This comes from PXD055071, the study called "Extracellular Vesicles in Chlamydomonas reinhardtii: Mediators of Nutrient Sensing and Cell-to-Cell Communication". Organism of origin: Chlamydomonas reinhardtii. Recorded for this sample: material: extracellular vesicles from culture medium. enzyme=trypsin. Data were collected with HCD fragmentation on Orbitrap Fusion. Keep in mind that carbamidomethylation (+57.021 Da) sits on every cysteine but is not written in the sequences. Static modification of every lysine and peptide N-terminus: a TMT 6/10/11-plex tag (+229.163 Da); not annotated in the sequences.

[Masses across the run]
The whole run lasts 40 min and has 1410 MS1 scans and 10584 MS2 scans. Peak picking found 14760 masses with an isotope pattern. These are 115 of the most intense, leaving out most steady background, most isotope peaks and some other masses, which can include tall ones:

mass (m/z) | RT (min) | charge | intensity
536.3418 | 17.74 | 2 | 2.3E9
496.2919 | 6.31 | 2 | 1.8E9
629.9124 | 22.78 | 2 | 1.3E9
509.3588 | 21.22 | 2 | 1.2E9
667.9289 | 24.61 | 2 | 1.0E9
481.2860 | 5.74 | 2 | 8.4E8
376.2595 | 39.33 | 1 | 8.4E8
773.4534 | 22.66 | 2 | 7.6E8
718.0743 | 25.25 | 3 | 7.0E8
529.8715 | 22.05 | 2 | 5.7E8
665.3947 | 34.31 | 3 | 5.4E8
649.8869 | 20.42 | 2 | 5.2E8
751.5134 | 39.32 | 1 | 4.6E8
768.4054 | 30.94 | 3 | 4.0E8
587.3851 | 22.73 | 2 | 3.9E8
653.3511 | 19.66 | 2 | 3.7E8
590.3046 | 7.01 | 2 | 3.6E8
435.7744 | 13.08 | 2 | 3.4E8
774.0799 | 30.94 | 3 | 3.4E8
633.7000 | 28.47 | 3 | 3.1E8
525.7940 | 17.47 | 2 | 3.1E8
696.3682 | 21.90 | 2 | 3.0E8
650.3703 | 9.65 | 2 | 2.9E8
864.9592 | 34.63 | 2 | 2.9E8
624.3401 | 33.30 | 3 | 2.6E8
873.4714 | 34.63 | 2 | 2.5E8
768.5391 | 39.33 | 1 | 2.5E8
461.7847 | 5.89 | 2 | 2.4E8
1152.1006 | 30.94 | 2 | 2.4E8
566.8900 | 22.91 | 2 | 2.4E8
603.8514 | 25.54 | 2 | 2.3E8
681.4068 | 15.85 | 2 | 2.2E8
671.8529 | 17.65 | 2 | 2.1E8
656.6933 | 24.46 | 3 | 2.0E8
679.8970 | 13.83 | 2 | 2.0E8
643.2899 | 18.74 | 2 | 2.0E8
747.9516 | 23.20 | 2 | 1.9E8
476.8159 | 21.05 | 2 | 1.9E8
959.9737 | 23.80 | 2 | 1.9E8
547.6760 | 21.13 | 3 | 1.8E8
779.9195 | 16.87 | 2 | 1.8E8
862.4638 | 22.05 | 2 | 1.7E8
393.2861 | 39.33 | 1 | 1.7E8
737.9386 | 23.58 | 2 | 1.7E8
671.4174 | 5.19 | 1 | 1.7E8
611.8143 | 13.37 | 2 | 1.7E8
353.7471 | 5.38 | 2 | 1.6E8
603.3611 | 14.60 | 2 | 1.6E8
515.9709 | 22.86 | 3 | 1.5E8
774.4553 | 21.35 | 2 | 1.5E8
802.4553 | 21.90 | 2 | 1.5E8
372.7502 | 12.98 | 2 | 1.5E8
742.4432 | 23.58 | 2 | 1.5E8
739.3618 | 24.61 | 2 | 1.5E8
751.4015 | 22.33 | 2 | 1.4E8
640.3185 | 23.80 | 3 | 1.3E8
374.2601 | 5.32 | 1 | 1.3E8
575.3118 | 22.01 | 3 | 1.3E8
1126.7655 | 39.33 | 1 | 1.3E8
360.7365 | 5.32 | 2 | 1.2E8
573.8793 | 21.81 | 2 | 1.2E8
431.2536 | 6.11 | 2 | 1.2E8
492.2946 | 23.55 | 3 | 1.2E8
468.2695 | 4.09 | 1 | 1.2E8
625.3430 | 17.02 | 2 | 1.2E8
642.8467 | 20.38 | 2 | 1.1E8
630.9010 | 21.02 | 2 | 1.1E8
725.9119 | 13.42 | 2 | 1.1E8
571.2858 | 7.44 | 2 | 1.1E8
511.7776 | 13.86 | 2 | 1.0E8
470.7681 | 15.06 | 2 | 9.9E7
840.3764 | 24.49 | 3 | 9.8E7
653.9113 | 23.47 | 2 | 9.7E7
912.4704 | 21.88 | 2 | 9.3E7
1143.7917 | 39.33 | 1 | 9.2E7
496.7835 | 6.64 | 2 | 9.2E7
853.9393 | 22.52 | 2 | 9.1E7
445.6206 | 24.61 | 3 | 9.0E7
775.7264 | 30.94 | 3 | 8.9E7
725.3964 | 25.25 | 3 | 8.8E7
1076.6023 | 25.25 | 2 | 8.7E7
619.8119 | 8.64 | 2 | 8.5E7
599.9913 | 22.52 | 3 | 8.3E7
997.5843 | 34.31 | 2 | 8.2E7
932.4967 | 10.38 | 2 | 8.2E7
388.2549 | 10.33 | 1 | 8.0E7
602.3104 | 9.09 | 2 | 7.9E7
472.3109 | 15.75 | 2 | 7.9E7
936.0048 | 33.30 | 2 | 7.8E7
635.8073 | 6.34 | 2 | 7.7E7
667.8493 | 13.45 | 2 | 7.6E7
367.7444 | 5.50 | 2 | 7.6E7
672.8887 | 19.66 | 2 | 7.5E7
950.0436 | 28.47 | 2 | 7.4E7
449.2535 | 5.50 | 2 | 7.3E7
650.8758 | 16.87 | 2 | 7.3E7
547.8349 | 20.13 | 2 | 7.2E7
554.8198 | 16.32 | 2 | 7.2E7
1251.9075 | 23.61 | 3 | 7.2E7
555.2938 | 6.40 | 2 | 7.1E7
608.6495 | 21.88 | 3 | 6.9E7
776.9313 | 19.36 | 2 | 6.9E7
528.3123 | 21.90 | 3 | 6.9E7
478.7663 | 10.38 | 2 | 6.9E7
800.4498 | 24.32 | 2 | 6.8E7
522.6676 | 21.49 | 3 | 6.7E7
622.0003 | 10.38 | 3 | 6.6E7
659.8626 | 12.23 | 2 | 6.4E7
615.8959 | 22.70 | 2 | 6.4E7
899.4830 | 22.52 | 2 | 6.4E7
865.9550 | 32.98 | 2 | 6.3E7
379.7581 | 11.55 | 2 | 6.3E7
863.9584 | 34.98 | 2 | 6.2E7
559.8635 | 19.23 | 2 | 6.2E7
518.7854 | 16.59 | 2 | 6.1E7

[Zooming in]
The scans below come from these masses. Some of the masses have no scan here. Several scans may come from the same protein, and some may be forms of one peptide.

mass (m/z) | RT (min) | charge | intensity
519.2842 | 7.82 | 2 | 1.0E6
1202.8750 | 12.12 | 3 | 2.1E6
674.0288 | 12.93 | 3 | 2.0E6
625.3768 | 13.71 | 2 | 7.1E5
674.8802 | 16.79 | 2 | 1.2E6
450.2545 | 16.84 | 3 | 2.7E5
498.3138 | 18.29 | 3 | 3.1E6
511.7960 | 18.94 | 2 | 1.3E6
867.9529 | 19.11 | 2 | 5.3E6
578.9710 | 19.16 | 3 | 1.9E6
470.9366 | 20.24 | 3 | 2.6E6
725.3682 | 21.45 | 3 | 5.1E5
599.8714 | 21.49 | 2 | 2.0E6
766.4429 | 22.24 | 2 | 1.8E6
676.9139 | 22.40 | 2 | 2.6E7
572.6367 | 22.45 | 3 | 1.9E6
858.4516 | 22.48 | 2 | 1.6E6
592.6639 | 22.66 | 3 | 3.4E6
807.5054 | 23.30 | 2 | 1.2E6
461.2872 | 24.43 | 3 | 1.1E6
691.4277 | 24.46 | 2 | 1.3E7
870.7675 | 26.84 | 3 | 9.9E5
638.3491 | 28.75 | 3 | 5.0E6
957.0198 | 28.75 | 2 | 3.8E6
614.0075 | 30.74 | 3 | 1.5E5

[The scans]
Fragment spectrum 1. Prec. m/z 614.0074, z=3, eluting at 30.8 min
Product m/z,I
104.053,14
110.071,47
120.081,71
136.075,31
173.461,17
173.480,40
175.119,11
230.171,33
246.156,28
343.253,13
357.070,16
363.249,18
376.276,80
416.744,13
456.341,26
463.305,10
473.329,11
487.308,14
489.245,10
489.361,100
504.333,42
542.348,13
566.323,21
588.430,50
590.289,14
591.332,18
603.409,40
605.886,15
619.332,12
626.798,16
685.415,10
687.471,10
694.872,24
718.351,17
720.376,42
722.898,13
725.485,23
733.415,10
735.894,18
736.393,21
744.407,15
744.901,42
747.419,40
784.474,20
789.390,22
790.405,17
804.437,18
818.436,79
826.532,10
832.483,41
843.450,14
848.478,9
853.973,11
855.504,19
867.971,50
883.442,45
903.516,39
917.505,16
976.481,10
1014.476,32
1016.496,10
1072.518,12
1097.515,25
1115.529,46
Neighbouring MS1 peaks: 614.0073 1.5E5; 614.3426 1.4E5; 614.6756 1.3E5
Best candidate: VFDEYMTHVLK
Probability correct: 0.99
Source protein: Uncharacterized protein (CHLRE_06g258700v5, A0A2K3DMK8)
Marked peaks:
y2	489.361
y1	376.276
imm(F)	120.081
y3	588.430
imm(H)	110.071
b7	1115.529
b5	883.442
b4	720.376
tag ion	230.171
b6	1014.476
imm(Y)	136.075
b7-H2O	1097.515
y4	725.485
b3	591.332
y4++	363.249
b8++	626.798
imm(M)	104.053
y5	826.532

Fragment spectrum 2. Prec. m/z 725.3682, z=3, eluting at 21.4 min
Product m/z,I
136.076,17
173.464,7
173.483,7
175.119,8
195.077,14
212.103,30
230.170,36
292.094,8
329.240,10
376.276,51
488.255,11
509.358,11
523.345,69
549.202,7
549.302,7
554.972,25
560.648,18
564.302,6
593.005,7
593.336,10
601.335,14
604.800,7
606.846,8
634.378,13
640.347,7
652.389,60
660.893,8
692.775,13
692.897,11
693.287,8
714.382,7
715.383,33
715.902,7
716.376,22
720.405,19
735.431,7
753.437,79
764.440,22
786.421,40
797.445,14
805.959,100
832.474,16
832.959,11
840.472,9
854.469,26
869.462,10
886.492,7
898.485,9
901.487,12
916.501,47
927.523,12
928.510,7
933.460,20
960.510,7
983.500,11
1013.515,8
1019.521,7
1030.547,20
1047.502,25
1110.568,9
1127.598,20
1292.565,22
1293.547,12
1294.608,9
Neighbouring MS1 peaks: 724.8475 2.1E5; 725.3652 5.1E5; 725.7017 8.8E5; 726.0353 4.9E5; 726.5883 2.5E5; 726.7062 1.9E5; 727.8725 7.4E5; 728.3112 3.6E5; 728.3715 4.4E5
Best candidate: EEINAM(+15.99)NPNYTEFK
Probability correct: 0.99
Source protein: Protein kinase domain-containing protein (CHLRE_12g511850v5, A0A2K3D2I5)
Marked peaks:
y4	753.437
y2	523.345
y3	652.389
y1	376.276
y5	916.501
b5	786.421
tag ion	230.170
b4	715.383
internal NP	212.103
b7	1047.502
y6	1030.547
y7	1127.598
b6	933.460
imm(Y)	136.076
b3	601.335
y3-H2O	634.378
b7-CH4SO	983.500
b2	488.255
b6-CH4SO	869.462
y5-H2O	898.485
y7-NH3	1110.568
y6-NH3	1013.515
y4-H2O	735.431
y7++	564.302

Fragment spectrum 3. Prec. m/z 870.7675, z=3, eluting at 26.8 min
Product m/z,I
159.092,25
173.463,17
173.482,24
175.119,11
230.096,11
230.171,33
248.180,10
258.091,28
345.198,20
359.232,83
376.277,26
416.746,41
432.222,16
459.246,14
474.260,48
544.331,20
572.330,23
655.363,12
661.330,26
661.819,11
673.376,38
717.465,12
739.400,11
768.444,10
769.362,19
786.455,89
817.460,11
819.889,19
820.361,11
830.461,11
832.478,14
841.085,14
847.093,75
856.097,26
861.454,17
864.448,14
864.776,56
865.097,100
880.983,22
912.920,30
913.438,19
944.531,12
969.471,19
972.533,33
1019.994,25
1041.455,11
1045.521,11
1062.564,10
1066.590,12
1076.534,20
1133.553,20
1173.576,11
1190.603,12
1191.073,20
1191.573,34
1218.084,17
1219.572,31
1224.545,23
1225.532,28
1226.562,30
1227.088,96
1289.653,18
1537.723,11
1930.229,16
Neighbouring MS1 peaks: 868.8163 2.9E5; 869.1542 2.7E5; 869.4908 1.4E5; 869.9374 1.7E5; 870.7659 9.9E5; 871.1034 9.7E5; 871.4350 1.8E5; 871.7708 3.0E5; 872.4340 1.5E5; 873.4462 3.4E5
Best candidate: DNLTLWTSEMQDDDKNRA
Probability correct: 0.99
Source protein: 14-3-3-like protein (erb14, Q7X7A7)
Marked peaks:
prec-NH3+++	865.097
b5	786.455
y4++	359.232
prec-H2O+++	864.776
y6++	474.260
y5++	416.746
b4	673.376
b6	972.533
tag ion	230.171
y13++	912.920
y9++	661.330
imm(W)	159.092
y15++	1019.994
b3	572.330
y16++	1076.534
y17++	1133.553
b1	345.198
a3	544.331
y12++	819.889
y14++	969.471
y11++	769.362
b9	1289.653
b2	459.246
y5	832.478
b4-H2O	655.363
y4	717.465
y8	1190.603
y7-NH3	1045.521
y8-NH3	1173.576
y11	1537.723
b5-H2O	768.444

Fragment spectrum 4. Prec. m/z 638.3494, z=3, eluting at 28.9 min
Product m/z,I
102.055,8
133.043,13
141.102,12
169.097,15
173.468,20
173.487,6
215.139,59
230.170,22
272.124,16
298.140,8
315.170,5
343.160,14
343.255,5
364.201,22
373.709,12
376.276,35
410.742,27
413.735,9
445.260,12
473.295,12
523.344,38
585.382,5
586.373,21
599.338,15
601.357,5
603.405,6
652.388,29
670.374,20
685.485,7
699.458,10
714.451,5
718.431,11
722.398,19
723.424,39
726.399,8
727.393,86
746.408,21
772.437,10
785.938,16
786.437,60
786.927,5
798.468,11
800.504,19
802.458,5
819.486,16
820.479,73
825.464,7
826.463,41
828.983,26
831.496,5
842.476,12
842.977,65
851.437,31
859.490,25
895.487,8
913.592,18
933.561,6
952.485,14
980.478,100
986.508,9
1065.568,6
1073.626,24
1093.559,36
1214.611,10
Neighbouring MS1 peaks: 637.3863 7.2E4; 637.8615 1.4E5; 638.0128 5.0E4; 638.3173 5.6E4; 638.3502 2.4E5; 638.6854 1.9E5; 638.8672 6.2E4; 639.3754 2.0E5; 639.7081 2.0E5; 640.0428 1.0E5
Best candidate: LYSEEELPAEFK
Probability correct: 0.99
Source protein: Cilia- and flagella-associated protein 20 (CFAP20, A8IU92)
Marked peaks:
b6	980.478
y5	820.479
y4	723.424
y2	523.344
b7	1093.559
y1	376.276
b5	851.437
y3	652.388
y5++	410.742
tag ion	230.170
b4	722.398
a6	952.485
imm(E)	102.055
internal PAE	298.140
y6	933.561
a7	1065.568
y5-H2O	802.458
b1	343.255

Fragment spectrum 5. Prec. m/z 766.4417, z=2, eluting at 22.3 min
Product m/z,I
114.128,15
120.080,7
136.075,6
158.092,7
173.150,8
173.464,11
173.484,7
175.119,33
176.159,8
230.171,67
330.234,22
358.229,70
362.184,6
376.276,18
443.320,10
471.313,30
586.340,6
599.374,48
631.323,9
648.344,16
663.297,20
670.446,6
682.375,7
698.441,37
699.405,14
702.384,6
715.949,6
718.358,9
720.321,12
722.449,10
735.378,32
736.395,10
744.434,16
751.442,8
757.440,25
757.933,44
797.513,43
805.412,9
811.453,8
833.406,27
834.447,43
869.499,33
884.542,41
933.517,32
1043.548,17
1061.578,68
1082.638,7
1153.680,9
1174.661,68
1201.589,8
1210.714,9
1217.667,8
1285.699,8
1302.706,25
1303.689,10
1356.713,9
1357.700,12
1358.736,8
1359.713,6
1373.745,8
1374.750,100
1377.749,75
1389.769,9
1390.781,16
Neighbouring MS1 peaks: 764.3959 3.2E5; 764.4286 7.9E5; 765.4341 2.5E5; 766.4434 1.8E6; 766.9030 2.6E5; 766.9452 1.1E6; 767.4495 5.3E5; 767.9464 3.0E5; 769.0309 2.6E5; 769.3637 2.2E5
Best candidate: QIQVVSPTAGFR
Probability correct: 0.99
Source protein: 4-hydroxy-4-methyl-2-oxoglutarate aldolase (CHLRE_13g578150v5, A0A2K3D0A3)
Marked peaks:
b1	358.229
y10	1061.578
y11	1174.661
tag ion	230.171
b3	599.374
prec-NH3++	757.933
y8	834.447
b5	797.513
b6	884.542
b4	698.441
y1	175.119
y7	735.378
y9	933.517
b2	471.313
prec-H2O++	757.440
a1	330.234
y6	648.344
a2	443.320
b9	1153.680
y7-NH3	718.358
b10	1210.714
y6-NH3	631.323
y1-NH3	158.092
b8	1082.638
imm(F)	120.080
a4	670.446
y3-NH3	362.184
Probable second peptide in the scan: TCGDGIPIWQR/2 at m/z 766.40, with b4 663.297, b5 720.321, b6 833.406, y7 869.499, b8 1043.548

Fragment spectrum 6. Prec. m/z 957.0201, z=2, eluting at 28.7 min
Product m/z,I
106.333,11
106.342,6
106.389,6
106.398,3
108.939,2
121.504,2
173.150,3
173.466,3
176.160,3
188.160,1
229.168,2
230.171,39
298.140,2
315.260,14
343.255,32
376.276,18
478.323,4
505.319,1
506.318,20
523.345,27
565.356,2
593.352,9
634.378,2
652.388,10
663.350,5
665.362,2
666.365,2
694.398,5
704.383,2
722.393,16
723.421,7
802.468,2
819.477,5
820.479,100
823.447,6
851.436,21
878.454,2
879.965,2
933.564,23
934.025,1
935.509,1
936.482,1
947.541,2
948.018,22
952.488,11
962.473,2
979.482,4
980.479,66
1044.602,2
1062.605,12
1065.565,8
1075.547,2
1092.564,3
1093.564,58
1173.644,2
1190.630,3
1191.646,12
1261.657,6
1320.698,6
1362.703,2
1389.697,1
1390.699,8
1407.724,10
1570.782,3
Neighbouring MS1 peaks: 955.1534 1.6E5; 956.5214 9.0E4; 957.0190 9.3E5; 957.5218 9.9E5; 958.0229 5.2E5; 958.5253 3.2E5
Same neutral mass as scan 4, in a different charge state and at about the same time. The peaks in common include scan 4's b6, b7, y1, y2, y3, y4, y5 and y6.
Best candidate: LYSEEELPAEFK
Probability correct: 0.99
Source protein: Cilia- and flagella-associated protein 20 (CFAP20, A8IU92)
Marked peaks:
y5	820.479
b6	980.479
b7	1093.564
tag ion	230.171
b1	343.255
y2	523.345
y6	933.564
prec-H2O++	948.018
b5	851.436
b2	506.318
y1	376.276
b4	722.393
a1	315.260
y7	1062.605
y8	1191.646
a6	952.488
y3	652.388
y10	1407.724
b3	593.352
a7	1065.565
b10	1390.699
y4	723.421
a5	823.447
y9	1320.698
b9	1261.657
a4	694.398
a2	478.323
y11	1570.782
internal PAE	298.140
a3	565.356
y7-H2O	1044.602
b7-H2O	1075.547
y3-H2O	634.378
y5-H2O	802.468
y8-H2O	1173.644
b4-H2O	704.383
b6-H2O	962.473
a10	1362.703

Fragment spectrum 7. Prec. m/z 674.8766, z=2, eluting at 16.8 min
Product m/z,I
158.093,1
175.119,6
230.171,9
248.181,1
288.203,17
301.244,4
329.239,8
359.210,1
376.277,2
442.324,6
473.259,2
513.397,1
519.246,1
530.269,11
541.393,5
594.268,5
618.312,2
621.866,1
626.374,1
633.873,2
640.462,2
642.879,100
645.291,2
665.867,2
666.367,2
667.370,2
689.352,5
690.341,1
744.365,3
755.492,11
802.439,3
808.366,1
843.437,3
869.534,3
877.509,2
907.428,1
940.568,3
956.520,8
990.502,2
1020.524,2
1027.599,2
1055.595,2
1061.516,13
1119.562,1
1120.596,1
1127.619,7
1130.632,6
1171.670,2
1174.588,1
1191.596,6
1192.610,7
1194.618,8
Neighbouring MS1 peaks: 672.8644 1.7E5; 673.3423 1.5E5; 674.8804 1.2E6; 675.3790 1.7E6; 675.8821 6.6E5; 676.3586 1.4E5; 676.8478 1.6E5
Best candidate: VLVVDGGASM(+15.99)R
Probability correct: 0.99
Source protein: 4-hydroxy-4-methyl-2-oxoglutarate aldolase (CHLRE_13g578150v5, A0A2K3D0A3)
Marked peaks:
prec-CH4SO++	642.879
y6-CH4SO	530.269
b5	755.492
tag ion	230.171
y10-CH4SO	956.520
b1	329.239
b2	442.324
y1	175.119
b3	541.393
y6	594.268
a1	301.244
y9-CH4SO	843.437
y8-CH4SO	744.365
b8	940.568
b7	869.534
b4	640.462
y10	1020.524
prec-NH3++	666.367
prec-H2O++	665.867
b9	1027.599
y8	808.366
y1-NH3	158.093
y9	907.428
a3	513.397

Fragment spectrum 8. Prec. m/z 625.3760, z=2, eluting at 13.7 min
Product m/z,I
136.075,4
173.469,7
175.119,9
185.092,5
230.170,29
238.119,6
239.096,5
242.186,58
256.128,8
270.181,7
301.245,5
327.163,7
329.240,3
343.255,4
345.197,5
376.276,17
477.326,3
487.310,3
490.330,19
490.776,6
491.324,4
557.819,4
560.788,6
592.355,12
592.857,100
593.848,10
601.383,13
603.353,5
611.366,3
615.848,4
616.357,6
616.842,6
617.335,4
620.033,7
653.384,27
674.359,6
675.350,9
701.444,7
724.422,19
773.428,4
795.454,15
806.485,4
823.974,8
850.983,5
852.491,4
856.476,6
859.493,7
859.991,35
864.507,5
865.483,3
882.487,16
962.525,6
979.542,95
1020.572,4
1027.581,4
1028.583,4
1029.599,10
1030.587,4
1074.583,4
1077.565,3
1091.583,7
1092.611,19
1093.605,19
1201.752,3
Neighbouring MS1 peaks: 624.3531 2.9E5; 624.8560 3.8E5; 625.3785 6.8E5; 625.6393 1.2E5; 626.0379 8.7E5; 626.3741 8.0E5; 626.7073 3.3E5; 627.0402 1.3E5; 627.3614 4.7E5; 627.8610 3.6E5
Best candidate: DVTEVTK
Probability correct: 0.90
Source protein: Uncharacterized protein (CHLRE_16g680000v5, A8J3U9)
Marked peaks:
tag ion	230.170
y1	376.276
b4	674.359
b6-H2O	856.476
b1	345.197
b5	773.428
y5	806.485
y2	477.326

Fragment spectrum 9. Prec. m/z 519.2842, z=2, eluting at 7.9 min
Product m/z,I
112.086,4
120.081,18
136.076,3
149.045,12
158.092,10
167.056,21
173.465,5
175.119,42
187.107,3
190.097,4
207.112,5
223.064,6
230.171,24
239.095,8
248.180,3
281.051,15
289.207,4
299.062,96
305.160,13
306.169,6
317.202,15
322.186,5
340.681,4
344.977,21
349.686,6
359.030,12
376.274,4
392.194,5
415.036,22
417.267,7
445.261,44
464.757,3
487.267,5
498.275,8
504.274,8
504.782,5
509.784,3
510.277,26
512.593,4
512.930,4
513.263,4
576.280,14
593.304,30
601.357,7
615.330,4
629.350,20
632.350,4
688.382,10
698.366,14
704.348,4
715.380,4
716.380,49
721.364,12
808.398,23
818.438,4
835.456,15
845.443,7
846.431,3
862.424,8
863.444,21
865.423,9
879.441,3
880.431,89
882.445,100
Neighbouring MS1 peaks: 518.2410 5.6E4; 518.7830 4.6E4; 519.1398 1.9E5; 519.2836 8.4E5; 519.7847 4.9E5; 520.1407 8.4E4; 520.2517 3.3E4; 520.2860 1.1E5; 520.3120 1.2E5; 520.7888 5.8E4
Best candidate: SQPSSFR
Probability correct: 0.95
Source protein: Nucleotide-diphospho-sugar transferase domain-containing protein (CHLRE_09g415250v5, A0A2K3DFX7)
Marked peaks:
b5	716.380
b2	445.261
y1	175.119
y5	593.304
prec-H2O++	510.277
tag ion	230.171
b6	863.444
b4	629.350
imm(F)	120.081
a6	835.456
b1	317.202
y5-NH3	576.280
b5-H2O	698.366
y2-NH3	305.160
y6	721.364
y1-NH3	158.092
a5	688.382
a2	417.267
b6-H2O	845.443
y2	322.186
y3-NH3	392.194
a1	289.207
imm(R-NH3)	112.086

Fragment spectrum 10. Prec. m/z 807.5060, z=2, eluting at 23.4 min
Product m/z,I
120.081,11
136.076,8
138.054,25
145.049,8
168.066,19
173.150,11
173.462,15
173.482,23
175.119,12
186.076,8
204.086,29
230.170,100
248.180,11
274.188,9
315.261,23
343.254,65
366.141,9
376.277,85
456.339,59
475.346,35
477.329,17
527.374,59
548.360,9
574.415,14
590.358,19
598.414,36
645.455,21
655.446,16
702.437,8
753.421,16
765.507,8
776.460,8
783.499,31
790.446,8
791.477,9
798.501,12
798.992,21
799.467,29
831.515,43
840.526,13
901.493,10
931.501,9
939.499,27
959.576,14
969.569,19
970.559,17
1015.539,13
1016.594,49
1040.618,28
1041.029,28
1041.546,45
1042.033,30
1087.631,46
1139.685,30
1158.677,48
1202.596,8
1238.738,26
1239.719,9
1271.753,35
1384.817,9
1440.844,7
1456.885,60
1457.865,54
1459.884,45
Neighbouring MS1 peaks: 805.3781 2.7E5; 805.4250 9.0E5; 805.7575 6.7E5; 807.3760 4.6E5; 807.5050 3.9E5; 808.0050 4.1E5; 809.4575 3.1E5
Best candidate: LLAAGQGEAVVK
Probability correct: 0.99
Source protein: TROVE domain-containing protein (CHLRE_17g726850v5, A0A2K3CQP7)
Marked peaks:
tag ion	230.170
y1	376.277
b1	343.254
b3	527.374
b2	456.339
y8	1016.594
y10	1158.677
y9	1087.631
y6	831.515
b4	598.414
y2	475.346
y11	1271.753
b6	783.499
b10	1139.685
b11	1238.738
a1	315.261
y4	645.455
prec-NH3++	798.992
b8	969.569
b5	655.446
y7	959.576
y3	574.415
b7	840.526
prec-H2O++	798.501

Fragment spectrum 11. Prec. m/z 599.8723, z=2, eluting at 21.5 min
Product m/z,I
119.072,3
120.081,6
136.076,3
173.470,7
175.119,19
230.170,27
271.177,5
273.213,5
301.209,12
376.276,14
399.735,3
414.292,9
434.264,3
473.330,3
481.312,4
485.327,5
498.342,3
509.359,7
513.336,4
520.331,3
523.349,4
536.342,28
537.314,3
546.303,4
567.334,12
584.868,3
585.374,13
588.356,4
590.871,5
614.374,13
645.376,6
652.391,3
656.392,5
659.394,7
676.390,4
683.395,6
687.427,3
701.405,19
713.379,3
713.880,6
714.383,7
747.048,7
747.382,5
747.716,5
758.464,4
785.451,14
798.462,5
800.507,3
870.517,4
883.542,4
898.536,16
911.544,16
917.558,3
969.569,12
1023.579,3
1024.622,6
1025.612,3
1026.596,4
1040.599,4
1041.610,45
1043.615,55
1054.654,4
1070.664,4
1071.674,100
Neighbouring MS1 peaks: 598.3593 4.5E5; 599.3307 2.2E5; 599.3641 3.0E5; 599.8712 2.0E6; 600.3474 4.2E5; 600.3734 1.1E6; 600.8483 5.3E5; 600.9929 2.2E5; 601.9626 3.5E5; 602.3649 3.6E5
Best candidate: AIAESPLLR
Probability correct: 0.99
Source protein: Dynamin N-terminal domain-containing protein (CHLRE_12g557250v5, A8JGY8)
Marked peaks:
tag ion	230.170
y1	175.119
b5	701.405
b7	911.544
y8	898.536
y7	785.451
y5	585.374
b4	614.374
b1	301.209
b2	414.292
b8	1024.622
b5-H2O	683.395
a1	273.213
prec-H2O++	590.871
b6	798.462
y2-NH3	271.177
b3	485.327
a7	883.542
y4-NH3	481.312
y4	498.342

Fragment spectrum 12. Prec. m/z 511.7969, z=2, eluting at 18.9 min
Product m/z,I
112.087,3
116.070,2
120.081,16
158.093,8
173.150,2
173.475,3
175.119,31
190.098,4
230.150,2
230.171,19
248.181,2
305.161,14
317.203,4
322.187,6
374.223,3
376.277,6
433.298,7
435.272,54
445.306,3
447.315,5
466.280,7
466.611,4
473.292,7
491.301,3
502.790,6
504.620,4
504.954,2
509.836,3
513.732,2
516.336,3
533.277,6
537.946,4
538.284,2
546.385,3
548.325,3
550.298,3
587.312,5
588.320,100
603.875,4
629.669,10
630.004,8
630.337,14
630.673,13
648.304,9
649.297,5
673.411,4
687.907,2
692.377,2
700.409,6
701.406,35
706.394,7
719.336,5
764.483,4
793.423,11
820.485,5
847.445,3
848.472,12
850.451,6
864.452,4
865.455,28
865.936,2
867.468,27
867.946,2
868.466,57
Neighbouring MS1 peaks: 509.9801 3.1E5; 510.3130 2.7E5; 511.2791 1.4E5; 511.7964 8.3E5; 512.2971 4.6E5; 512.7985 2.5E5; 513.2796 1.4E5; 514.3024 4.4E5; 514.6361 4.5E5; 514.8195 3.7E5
Best candidate: SGVDIFR
Probability correct: 0.99
Source protein: Uncharacterized protein (CHLRE_06g258700v5, A0A2K3DMK8)
Marked peaks:
b4	588.320
y3	435.272
b5	701.406
y1	175.119
tag ion	230.171
imm(F)	120.081
y2-NH3	305.161
b6	848.472
y1-NH3	158.093
b3	473.292
y6	706.394
y4-NH3	533.277
prec-H2O++	502.790
y2	322.187
a5	673.411
b1	317.203
b2	374.223
imm(R-NH3)	112.087
y4	550.298

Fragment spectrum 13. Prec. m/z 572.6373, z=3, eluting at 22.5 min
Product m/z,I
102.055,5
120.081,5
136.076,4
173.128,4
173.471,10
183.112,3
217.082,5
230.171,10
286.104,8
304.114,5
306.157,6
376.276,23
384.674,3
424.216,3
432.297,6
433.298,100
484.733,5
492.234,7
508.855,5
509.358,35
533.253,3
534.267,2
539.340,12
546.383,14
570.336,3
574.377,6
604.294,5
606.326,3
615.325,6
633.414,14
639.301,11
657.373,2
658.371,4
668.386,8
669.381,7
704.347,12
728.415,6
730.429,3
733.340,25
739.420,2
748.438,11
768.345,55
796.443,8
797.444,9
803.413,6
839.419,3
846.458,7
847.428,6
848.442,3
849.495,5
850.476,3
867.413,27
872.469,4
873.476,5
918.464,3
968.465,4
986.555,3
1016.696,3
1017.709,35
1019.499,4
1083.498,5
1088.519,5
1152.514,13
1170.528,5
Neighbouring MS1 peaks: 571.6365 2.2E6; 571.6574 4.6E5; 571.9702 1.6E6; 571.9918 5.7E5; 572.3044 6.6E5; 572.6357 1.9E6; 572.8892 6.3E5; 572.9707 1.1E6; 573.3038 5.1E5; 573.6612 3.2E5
Best candidate: M(+15.99)DFEVTDSIGK
Probability correct: 0.99
Source protein: WW domain-containing protein (CHLRE_10g421950v5, A0A2K3D995)
Marked peaks:
y2	433.298
b4	768.345
b5	867.413
y1	376.276
y3	546.383
y4	633.414
b8-H2O	1152.514
b4-CH4SO	704.347
y5	748.438
b3	639.301
tag ion	230.171
internal TDS-H2O	286.104
b2	492.234
b5-CH4SO	803.413
y6	849.495
internal TD	217.082
imm(E)	102.055
b7	1083.498
b8	1170.528
internal TDS	304.114
imm(F)	120.081
b6	968.465
y5-H2O	730.429
a5	839.419

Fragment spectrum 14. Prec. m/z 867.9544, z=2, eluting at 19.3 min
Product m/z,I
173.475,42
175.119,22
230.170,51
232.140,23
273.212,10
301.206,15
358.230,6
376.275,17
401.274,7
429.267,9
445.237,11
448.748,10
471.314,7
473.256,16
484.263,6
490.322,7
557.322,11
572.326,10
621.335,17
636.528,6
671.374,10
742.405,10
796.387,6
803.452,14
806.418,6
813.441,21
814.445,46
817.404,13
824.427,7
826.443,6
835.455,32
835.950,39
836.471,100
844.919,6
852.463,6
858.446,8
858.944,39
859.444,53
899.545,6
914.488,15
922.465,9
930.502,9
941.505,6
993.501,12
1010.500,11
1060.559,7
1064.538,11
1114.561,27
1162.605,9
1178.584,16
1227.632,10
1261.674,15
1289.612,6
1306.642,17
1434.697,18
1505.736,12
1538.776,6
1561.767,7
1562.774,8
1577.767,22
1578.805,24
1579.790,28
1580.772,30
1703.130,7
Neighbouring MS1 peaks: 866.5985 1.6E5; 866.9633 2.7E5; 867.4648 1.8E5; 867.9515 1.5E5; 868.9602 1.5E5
Best candidate: AQQNAATAEIFEGR
Probability correct: 0.99
Source protein: Protein kinase domain-containing protein (CHLRE_12g511850v5, A0A2K3D2I5)
Marked peaks:
prec-NH3++	859.444
tag ion	230.170
prec-H2O++	858.944
b9	1114.561
y2	232.140
y1	175.119
b6	813.441
y13	1434.697
y5	621.335
y12	1306.642
y11	1178.584
b1	301.206
b7	914.488
y9	993.501
y10	1064.538
b3	557.322
b5	742.405
b4	671.374
a1	273.212
b2	429.267
y8	922.465
a2	401.274
y12-NH3	1289.612

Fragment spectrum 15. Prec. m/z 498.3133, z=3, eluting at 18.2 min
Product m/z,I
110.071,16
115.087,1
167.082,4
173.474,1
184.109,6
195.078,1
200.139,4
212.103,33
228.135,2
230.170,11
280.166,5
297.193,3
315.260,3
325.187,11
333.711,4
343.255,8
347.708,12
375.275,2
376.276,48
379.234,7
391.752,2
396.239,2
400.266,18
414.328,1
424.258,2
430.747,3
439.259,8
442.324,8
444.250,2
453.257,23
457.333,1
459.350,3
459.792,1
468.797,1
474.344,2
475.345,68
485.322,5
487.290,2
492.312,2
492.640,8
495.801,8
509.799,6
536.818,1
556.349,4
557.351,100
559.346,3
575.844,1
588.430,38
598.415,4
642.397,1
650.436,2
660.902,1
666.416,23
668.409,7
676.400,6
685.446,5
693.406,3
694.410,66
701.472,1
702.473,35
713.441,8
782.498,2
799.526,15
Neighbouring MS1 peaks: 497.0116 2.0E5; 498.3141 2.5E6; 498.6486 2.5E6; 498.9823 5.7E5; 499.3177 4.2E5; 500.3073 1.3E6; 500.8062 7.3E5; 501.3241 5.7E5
Best candidate: LVDHPNIVK
Probability correct: 0.99
Source protein: Protein kinase domain-containing protein (CHLRE_12g511850v5, A0A2K3D2I5)
Marked peaks:
b3	557.351
y2	475.345
b4	694.410
y1	376.276
y3	588.430
y4	702.473
internal PN	212.103
a4	666.416
b6++	453.257
y5++	400.266
imm(H)	110.071
y5	799.526
b4++	347.708
internal PNI	325.187
tag ion	230.170
b2	442.324
prec-NH3+++	492.640
b1	343.255
b4-H2O	676.400
b7++	509.799
internal PN-CO	184.109
y4-NH3	685.446
internal NI-CO	200.139
a1	315.260
prec-H2O+++	492.312
b6-H2O++	444.250
y5-NH3	782.498
internal PNIV	424.258
internal NI	228.135
y5-NH3++	391.752
b5++	396.239
a2	414.328
y6++	468.797
y2-H2O	457.333
y8++	575.844

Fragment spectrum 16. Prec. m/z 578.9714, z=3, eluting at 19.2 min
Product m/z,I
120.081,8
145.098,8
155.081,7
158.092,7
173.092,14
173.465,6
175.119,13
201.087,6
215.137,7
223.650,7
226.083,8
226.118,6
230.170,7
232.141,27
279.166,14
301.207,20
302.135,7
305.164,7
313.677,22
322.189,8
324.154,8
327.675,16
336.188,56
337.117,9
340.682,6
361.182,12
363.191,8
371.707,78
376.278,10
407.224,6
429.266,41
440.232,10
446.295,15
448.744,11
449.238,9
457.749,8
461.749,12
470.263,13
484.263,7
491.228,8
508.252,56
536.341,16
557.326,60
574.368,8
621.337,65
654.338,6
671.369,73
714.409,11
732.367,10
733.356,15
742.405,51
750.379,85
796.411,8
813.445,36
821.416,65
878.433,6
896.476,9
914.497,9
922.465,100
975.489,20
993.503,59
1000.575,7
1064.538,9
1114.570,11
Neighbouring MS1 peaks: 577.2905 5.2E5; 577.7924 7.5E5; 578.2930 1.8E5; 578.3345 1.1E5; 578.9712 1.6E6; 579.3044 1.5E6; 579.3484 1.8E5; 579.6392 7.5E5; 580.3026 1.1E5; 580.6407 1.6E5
Same neutral mass as scan 14, in a different charge state and at about the same time. Shared peaks include that scan's b7, b9, y1, y2, y5, y8, y9 and y10.
Best candidate: AQQNAATAEIFEGR
Probability correct: 0.99
Source protein: Protein kinase domain-containing protein (CHLRE_12g511850v5, A0A2K3D2I5)
Marked peaks:
y8	922.465
y6	750.379
b4	671.369
y7	821.416
y5	621.337
b3	557.326
y9	993.503
y4	508.252
b5	742.405
b2	429.266
b6	813.445
y2	232.141
b1	301.207
y9-H2O	975.489
y6-NH3	733.356
internal AT	173.092
y1	175.119
y3	361.182
a5	714.409
b9	1114.570
y6-H2O	732.367
b7	914.497
b7-H2O	896.476
y10	1064.538
b6-NH3	796.411
imm(F)	120.081
internal AT-CO	145.098
y4-NH3	491.228
tag ion	230.170
internal AT-H2O	155.081
internal TAE	302.135
y1-NH3	158.092
internal AE	201.087
b4-NH3	654.338

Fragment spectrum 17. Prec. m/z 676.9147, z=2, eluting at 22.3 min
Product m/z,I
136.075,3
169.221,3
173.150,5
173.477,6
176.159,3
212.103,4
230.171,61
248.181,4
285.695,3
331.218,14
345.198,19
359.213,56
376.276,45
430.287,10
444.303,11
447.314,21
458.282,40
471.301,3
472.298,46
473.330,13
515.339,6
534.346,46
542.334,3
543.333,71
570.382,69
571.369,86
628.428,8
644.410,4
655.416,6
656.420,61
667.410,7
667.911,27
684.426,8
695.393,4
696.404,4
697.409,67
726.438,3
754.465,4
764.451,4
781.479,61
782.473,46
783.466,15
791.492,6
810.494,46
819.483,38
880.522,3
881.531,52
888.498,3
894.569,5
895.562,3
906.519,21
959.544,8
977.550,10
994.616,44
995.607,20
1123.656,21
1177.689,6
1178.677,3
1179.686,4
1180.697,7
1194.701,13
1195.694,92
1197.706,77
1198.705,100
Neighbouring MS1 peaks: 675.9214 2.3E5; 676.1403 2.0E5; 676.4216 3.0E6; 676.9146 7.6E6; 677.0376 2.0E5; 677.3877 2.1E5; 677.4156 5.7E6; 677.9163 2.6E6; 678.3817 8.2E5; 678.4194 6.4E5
Best candidate: ELALYSAK
Probability correct: 0.99
Source protein: 14-3-3-like protein (erb14, Q7X7A7)
Marked peaks:
b3	543.333
y4	697.409
tag ion	230.171
b4	656.420
b1	359.213
y6	881.531
y3	534.346
b2	472.298
y5	810.494
y1	376.276
y7	994.616
b5	819.483
prec-H2O++	667.911
y2	447.314
b6	906.519
a1	331.218
a2	444.303
b7	977.550
y2-NH3	430.287
b7-H2O	959.544
a4	628.428
a3	515.339
a5	791.492
imm(Y)	136.075
b6-H2O	888.498

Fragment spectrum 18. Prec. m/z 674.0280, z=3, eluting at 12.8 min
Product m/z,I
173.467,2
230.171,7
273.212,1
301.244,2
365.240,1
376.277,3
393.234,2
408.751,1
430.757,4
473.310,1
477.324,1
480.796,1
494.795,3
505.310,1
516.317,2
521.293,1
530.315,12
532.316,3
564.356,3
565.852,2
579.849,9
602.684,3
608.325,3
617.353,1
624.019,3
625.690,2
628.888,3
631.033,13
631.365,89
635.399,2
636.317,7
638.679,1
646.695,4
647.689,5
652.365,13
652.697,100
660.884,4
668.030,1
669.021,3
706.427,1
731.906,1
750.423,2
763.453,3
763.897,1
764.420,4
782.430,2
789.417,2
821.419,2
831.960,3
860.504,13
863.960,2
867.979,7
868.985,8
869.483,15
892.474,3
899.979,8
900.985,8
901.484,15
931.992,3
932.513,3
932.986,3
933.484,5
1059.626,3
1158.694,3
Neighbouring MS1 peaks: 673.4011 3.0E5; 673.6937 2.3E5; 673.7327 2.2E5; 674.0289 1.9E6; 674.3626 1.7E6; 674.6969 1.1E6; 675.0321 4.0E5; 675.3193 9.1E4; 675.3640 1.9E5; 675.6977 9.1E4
Best candidate: YQDM(+15.99)VEEM(+15.99)KK
Probability correct: 0.90
Source protein: 14-3-3-like protein (erb14, Q7X7A7)
Marked peaks:
prec-CH4SO+++	652.697
b3	636.317
tag ion	230.171
a3	608.325
y1	376.277
b1	393.234
a1	365.240
prec-H2O+++	668.030
y4-CH4SO++	473.310
y4++	505.310
b2	521.293

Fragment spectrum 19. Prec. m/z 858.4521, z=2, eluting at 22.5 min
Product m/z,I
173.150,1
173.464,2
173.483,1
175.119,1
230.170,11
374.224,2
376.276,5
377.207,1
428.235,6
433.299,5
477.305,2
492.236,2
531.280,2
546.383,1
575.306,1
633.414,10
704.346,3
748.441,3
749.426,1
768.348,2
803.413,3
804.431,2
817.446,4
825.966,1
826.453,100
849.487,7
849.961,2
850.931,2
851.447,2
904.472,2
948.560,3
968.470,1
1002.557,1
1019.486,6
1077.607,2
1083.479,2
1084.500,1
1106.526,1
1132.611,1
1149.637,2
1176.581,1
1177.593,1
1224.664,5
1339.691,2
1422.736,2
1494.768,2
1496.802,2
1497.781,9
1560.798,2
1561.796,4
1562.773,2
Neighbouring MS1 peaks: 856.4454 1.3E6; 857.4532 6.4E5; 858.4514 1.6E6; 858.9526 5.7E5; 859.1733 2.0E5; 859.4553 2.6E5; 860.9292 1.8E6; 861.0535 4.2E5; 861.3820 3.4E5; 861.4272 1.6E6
The same neutral mass as scan 13, at another charge and at about the same time. The peaks in common include scan 13's b6, b7, y1, y2, y3, y4, y5 and y6.
Best candidate: M(+15.99)DFEVTDSIGK
Probability correct: 0.99
Source protein: WW domain-containing protein (CHLRE_10g421950v5, A0A2K3D995)
Marked peaks:
prec-CH4SO++	826.453
tag ion	230.170
y4	633.414
y6	849.487
b7-CH4SO	1019.486
b2-CH4SO	428.235
y2	433.299
y1	376.276
y9	1224.664
b4-CH4SO	704.346
y7	948.560
b5-CH4SO	803.413
y5	748.441
y10	1339.691
y8	1077.607
b7	1083.479
b4	768.348
b2	492.236
b8-CH4SO	1106.526
b1	377.207
b6	968.470
b3-CH4SO	575.306
y3	546.383

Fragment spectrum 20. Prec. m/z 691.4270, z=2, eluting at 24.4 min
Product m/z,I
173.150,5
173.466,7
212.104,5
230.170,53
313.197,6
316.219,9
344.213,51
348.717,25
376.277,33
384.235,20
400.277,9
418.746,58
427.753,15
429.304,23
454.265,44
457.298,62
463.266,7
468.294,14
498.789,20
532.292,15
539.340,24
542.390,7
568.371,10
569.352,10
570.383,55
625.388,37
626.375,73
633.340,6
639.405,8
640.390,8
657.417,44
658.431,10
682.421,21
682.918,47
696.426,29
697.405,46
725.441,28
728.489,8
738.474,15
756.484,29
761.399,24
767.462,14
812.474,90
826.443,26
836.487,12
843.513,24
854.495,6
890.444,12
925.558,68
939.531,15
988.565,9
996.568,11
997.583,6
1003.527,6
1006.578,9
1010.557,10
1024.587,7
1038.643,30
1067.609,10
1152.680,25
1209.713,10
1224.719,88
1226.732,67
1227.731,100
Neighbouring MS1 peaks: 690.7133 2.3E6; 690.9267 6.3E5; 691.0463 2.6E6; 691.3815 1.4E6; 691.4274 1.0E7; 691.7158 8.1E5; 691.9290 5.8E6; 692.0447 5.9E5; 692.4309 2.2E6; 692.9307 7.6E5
Best candidate: NLLSVSYK
Probability correct: 0.99
Source protein: 14-3-3-like protein (erb14, Q7X7A7)
Marked peaks:
y5	812.474
y3	626.375
y6	925.558
b2	457.298
b3	570.383
tag ion	230.170
b1	344.213
prec-NH3++	682.918
b4	657.417
y1	376.277
y7	1038.643
b5	756.484
y4	725.441
y2	539.340
b6	843.513
a2	429.304
prec-H2O++	682.421
b5-H2O	738.474
a1	316.219
b7	1006.578
b7-H2O	988.565
b4-NH3	640.390
a5	728.489
b4-H2O	639.405
a3	542.390

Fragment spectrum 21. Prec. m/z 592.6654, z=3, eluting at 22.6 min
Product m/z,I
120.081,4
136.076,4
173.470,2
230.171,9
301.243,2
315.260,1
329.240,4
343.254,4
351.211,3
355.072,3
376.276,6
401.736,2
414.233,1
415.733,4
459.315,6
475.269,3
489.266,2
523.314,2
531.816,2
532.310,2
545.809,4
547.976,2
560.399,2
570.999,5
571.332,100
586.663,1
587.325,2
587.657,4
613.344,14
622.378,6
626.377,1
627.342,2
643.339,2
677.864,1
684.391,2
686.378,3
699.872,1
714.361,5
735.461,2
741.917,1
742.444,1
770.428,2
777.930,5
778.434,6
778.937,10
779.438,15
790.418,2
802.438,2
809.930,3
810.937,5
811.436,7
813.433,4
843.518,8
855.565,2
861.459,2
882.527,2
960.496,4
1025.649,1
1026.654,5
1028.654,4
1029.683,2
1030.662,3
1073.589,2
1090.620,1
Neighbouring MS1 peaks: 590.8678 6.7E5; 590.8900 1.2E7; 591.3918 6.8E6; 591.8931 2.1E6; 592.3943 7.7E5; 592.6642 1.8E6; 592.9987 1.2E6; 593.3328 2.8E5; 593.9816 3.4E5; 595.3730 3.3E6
Best candidate: SLRDEFLYM(+15.99)K
Probability correct: 0.90
Source protein: WW domain-containing protein (CHLRE_10g421950v5, A0A2K3D995)
Marked peaks:
prec-CH4SO+++	571.332
tag ion	230.171
y3-CH4SO	622.378
y1	376.276
y2-CH4SO	459.315
b5-NH3	813.433
b7++	545.809
b6-NH3	960.496
b5++	415.733
imm(F)	120.081
imm(Y)	136.076
b4++	351.211
y3	686.378
y4-CH4SO	735.461
b6++	489.266
b8++	627.342
b4-NH3	684.391
y5-CH4SO	882.527
y2	523.314
b7-NH3	1073.589
prec-H2O+++	586.663
b7	1090.620

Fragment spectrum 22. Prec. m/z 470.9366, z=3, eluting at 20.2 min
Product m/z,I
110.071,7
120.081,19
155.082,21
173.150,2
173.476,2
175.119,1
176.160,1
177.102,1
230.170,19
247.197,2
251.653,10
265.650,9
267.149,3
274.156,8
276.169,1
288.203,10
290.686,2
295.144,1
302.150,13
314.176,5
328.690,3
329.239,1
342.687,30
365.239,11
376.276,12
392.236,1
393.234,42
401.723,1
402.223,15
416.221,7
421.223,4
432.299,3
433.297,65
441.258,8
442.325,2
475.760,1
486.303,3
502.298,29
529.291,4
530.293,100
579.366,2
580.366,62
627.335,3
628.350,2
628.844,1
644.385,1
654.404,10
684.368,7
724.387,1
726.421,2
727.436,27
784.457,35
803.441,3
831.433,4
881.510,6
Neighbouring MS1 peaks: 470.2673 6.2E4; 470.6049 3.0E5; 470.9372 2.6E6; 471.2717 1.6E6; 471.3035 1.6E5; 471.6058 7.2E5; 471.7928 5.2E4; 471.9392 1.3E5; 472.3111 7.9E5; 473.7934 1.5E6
Best candidate: YHPGFFGK
Probability correct: 0.99
Source protein: Large ribosomal subunit protein uL15/eL18 domain-containing protein (CHLRE_02g115200v5, A8I2T0)
Marked peaks:
b2	530.293
y2	433.297
y3	580.366
b1	393.234
y5	784.457
b4++	342.687
a2	502.298
y4	727.436
internal PG	155.082
imm(F)	120.081
tag ion	230.170
internal PGF	302.150
y1	376.276
a1	365.239
b2++	265.650
y6++	441.258
b4	684.368
imm(H)	110.071
b5++	416.221
y6	881.510
b3++	314.176
b5	831.433
internal FF-CO	267.149
a5	803.441
y3++	290.686
internal FF	295.144

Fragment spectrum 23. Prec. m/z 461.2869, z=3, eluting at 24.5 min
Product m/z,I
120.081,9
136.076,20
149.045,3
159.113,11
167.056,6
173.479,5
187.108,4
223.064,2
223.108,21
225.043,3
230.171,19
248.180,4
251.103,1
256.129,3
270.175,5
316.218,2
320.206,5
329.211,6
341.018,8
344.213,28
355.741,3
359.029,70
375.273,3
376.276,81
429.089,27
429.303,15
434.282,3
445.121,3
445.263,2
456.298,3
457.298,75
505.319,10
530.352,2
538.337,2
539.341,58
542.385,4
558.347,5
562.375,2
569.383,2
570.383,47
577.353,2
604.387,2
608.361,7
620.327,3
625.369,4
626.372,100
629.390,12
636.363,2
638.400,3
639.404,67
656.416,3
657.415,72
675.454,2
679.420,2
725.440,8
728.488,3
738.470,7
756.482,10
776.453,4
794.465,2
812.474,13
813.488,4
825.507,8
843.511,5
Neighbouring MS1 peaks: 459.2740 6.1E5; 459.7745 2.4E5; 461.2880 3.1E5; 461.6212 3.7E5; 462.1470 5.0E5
Same neutral mass as scan 20, in a different charge state and at about the same time. Shared peaks include that scan's b4, b5, b6, y1, y2, y3, y4 and y5.
Best candidate: NLLSVSYK
Probability correct: 0.99
Source protein: 14-3-3-like protein (erb14, Q7X7A7)
Marked peaks:
y3	626.372
y1	376.276
b2	457.298
b4	657.415
b4-H2O	639.404
y2	539.341
b3	570.383
b1	344.213
internal SY-CO	223.108
imm(Y)	136.076
tag ion	230.171
a2	429.303
y5	812.474
internal SV-CO	159.113
b5	756.482
b6-H2O	825.507
y4	725.440
b5-H2O	738.470
y3-H2O	608.361
y2++	270.175
b6	843.511
internal SV	187.108
a3	542.385
a5	728.488
y5-H2O	794.465
a1	316.218
internal SY	251.103

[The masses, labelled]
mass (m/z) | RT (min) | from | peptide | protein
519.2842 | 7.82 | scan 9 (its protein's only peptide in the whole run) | SQPSSFR | Nucleotide-diphospho-sugar transferase domain-containing protein (A0A2K3DFX7) (rests on one peptide)
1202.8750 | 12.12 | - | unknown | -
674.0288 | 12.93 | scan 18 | YQDM(+15.99)VEEM(+15.99)KK | erb14
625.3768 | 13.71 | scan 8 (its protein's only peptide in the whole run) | DVTEVTK | Uncharacterized protein (A8J3U9) (rests on one peptide)
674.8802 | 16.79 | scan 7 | VLVVDGGASM(+15.99)R | 4-hydroxy-4-methyl-2-oxoglutarate aldolase (A0A2K3D0A3)
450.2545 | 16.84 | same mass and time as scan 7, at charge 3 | VLVVDGGASM(+15.99)R | 4-hydroxy-4-methyl-2-oxoglutarate aldolase (A0A2K3D0A3)
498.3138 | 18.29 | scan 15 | LVDHPNIVK | Protein kinase domain-containing protein (A0A2K3D2I5)
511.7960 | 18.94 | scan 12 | SGVDIFR | Uncharacterized protein (A0A2K3DMK8)
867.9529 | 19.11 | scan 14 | AQQNAATAEIFEGR | Protein kinase domain-containing protein (A0A2K3D2I5)
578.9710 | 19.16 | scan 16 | AQQNAATAEIFEGR | Protein kinase domain-containing protein (A0A2K3D2I5)
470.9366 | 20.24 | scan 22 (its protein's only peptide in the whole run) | YHPGFFGK | Large ribosomal subunit protein uL15/eL18 domain-containing protein (A8I2T0) (rests on one peptide)
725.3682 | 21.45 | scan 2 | EEINAM(+15.99)NPNYTEFK | Protein kinase domain-containing protein (A0A2K3D2I5)
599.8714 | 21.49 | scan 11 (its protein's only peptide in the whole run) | AIAESPLLR | Dynamin N-terminal domain-containing protein (A8JGY8) (rests on one peptide)
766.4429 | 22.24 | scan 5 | QIQVVSPTAGFR | 4-hydroxy-4-methyl-2-oxoglutarate aldolase (A0A2K3D0A3)
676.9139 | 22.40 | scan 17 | ELALYSAK | erb14
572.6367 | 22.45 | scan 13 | M(+15.99)DFEVTDSIGK | WW domain-containing protein (A0A2K3D995)
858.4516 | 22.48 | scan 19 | M(+15.99)DFEVTDSIGK | WW domain-containing protein (A0A2K3D995)
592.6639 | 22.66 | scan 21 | SLRDEFLYM(+15.99)K | WW domain-containing protein (A0A2K3D995)
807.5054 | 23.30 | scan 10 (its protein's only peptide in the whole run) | LLAAGQGEAVVK | TROVE domain-containing protein (A0A2K3CQP7) (rests on one peptide)
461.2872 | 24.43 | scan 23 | NLLSVSYK | erb14
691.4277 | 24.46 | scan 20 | NLLSVSYK | erb14
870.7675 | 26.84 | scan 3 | DNLTLWTSEMQDDDKNRA | erb14
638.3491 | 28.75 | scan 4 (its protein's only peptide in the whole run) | LYSEEELPAEFK | CFAP20 (rests on one peptide)
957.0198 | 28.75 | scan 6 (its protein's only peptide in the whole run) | LYSEEELPAEFK | CFAP20 (rests on one peptide)
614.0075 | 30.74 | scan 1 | VFDEYMTHVLK | Uncharacterized protein (A0A2K3DMK8)

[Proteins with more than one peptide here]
- Scans 1 and 12: 2 peptides of Uncharacterized protein (CHLRE_06g258700v5, A0A2K3DMK8). These scans cover residues 401-407 and 746-756 of its 946 residues.
- Scans 2, 14, 15 and 16: 3 peptides of Protein kinase domain-containing protein (CHLRE_12g511850v5, A0A2K3D2I5). These scans cover residues 123-136, 211-219 and 386-399 of its 492 residues.
- Scans 3, 17, 18, 20 and 23: 4 peptides of 14-3-3-like protein (erb14, Q7X7A7). These scans cover residues 8-15, 23-32, 48-55 and 230-247 of its 247 residues.
- Scans 5 and 7: 2 peptides of 4-hydroxy-4-methyl-2-oxoglutarate aldolase (CHLRE_13g578150v5, A0A2K3D0A3). These scans cover residues 35-46 and 82-92 of its 182 residues.
- Scans 13, 19 and 21: 2 peptides of WW domain-containing protein (CHLRE_10g421950v5, A0A2K3D995). These scans cover residues 441-450 and 613-623 of its 755 residues.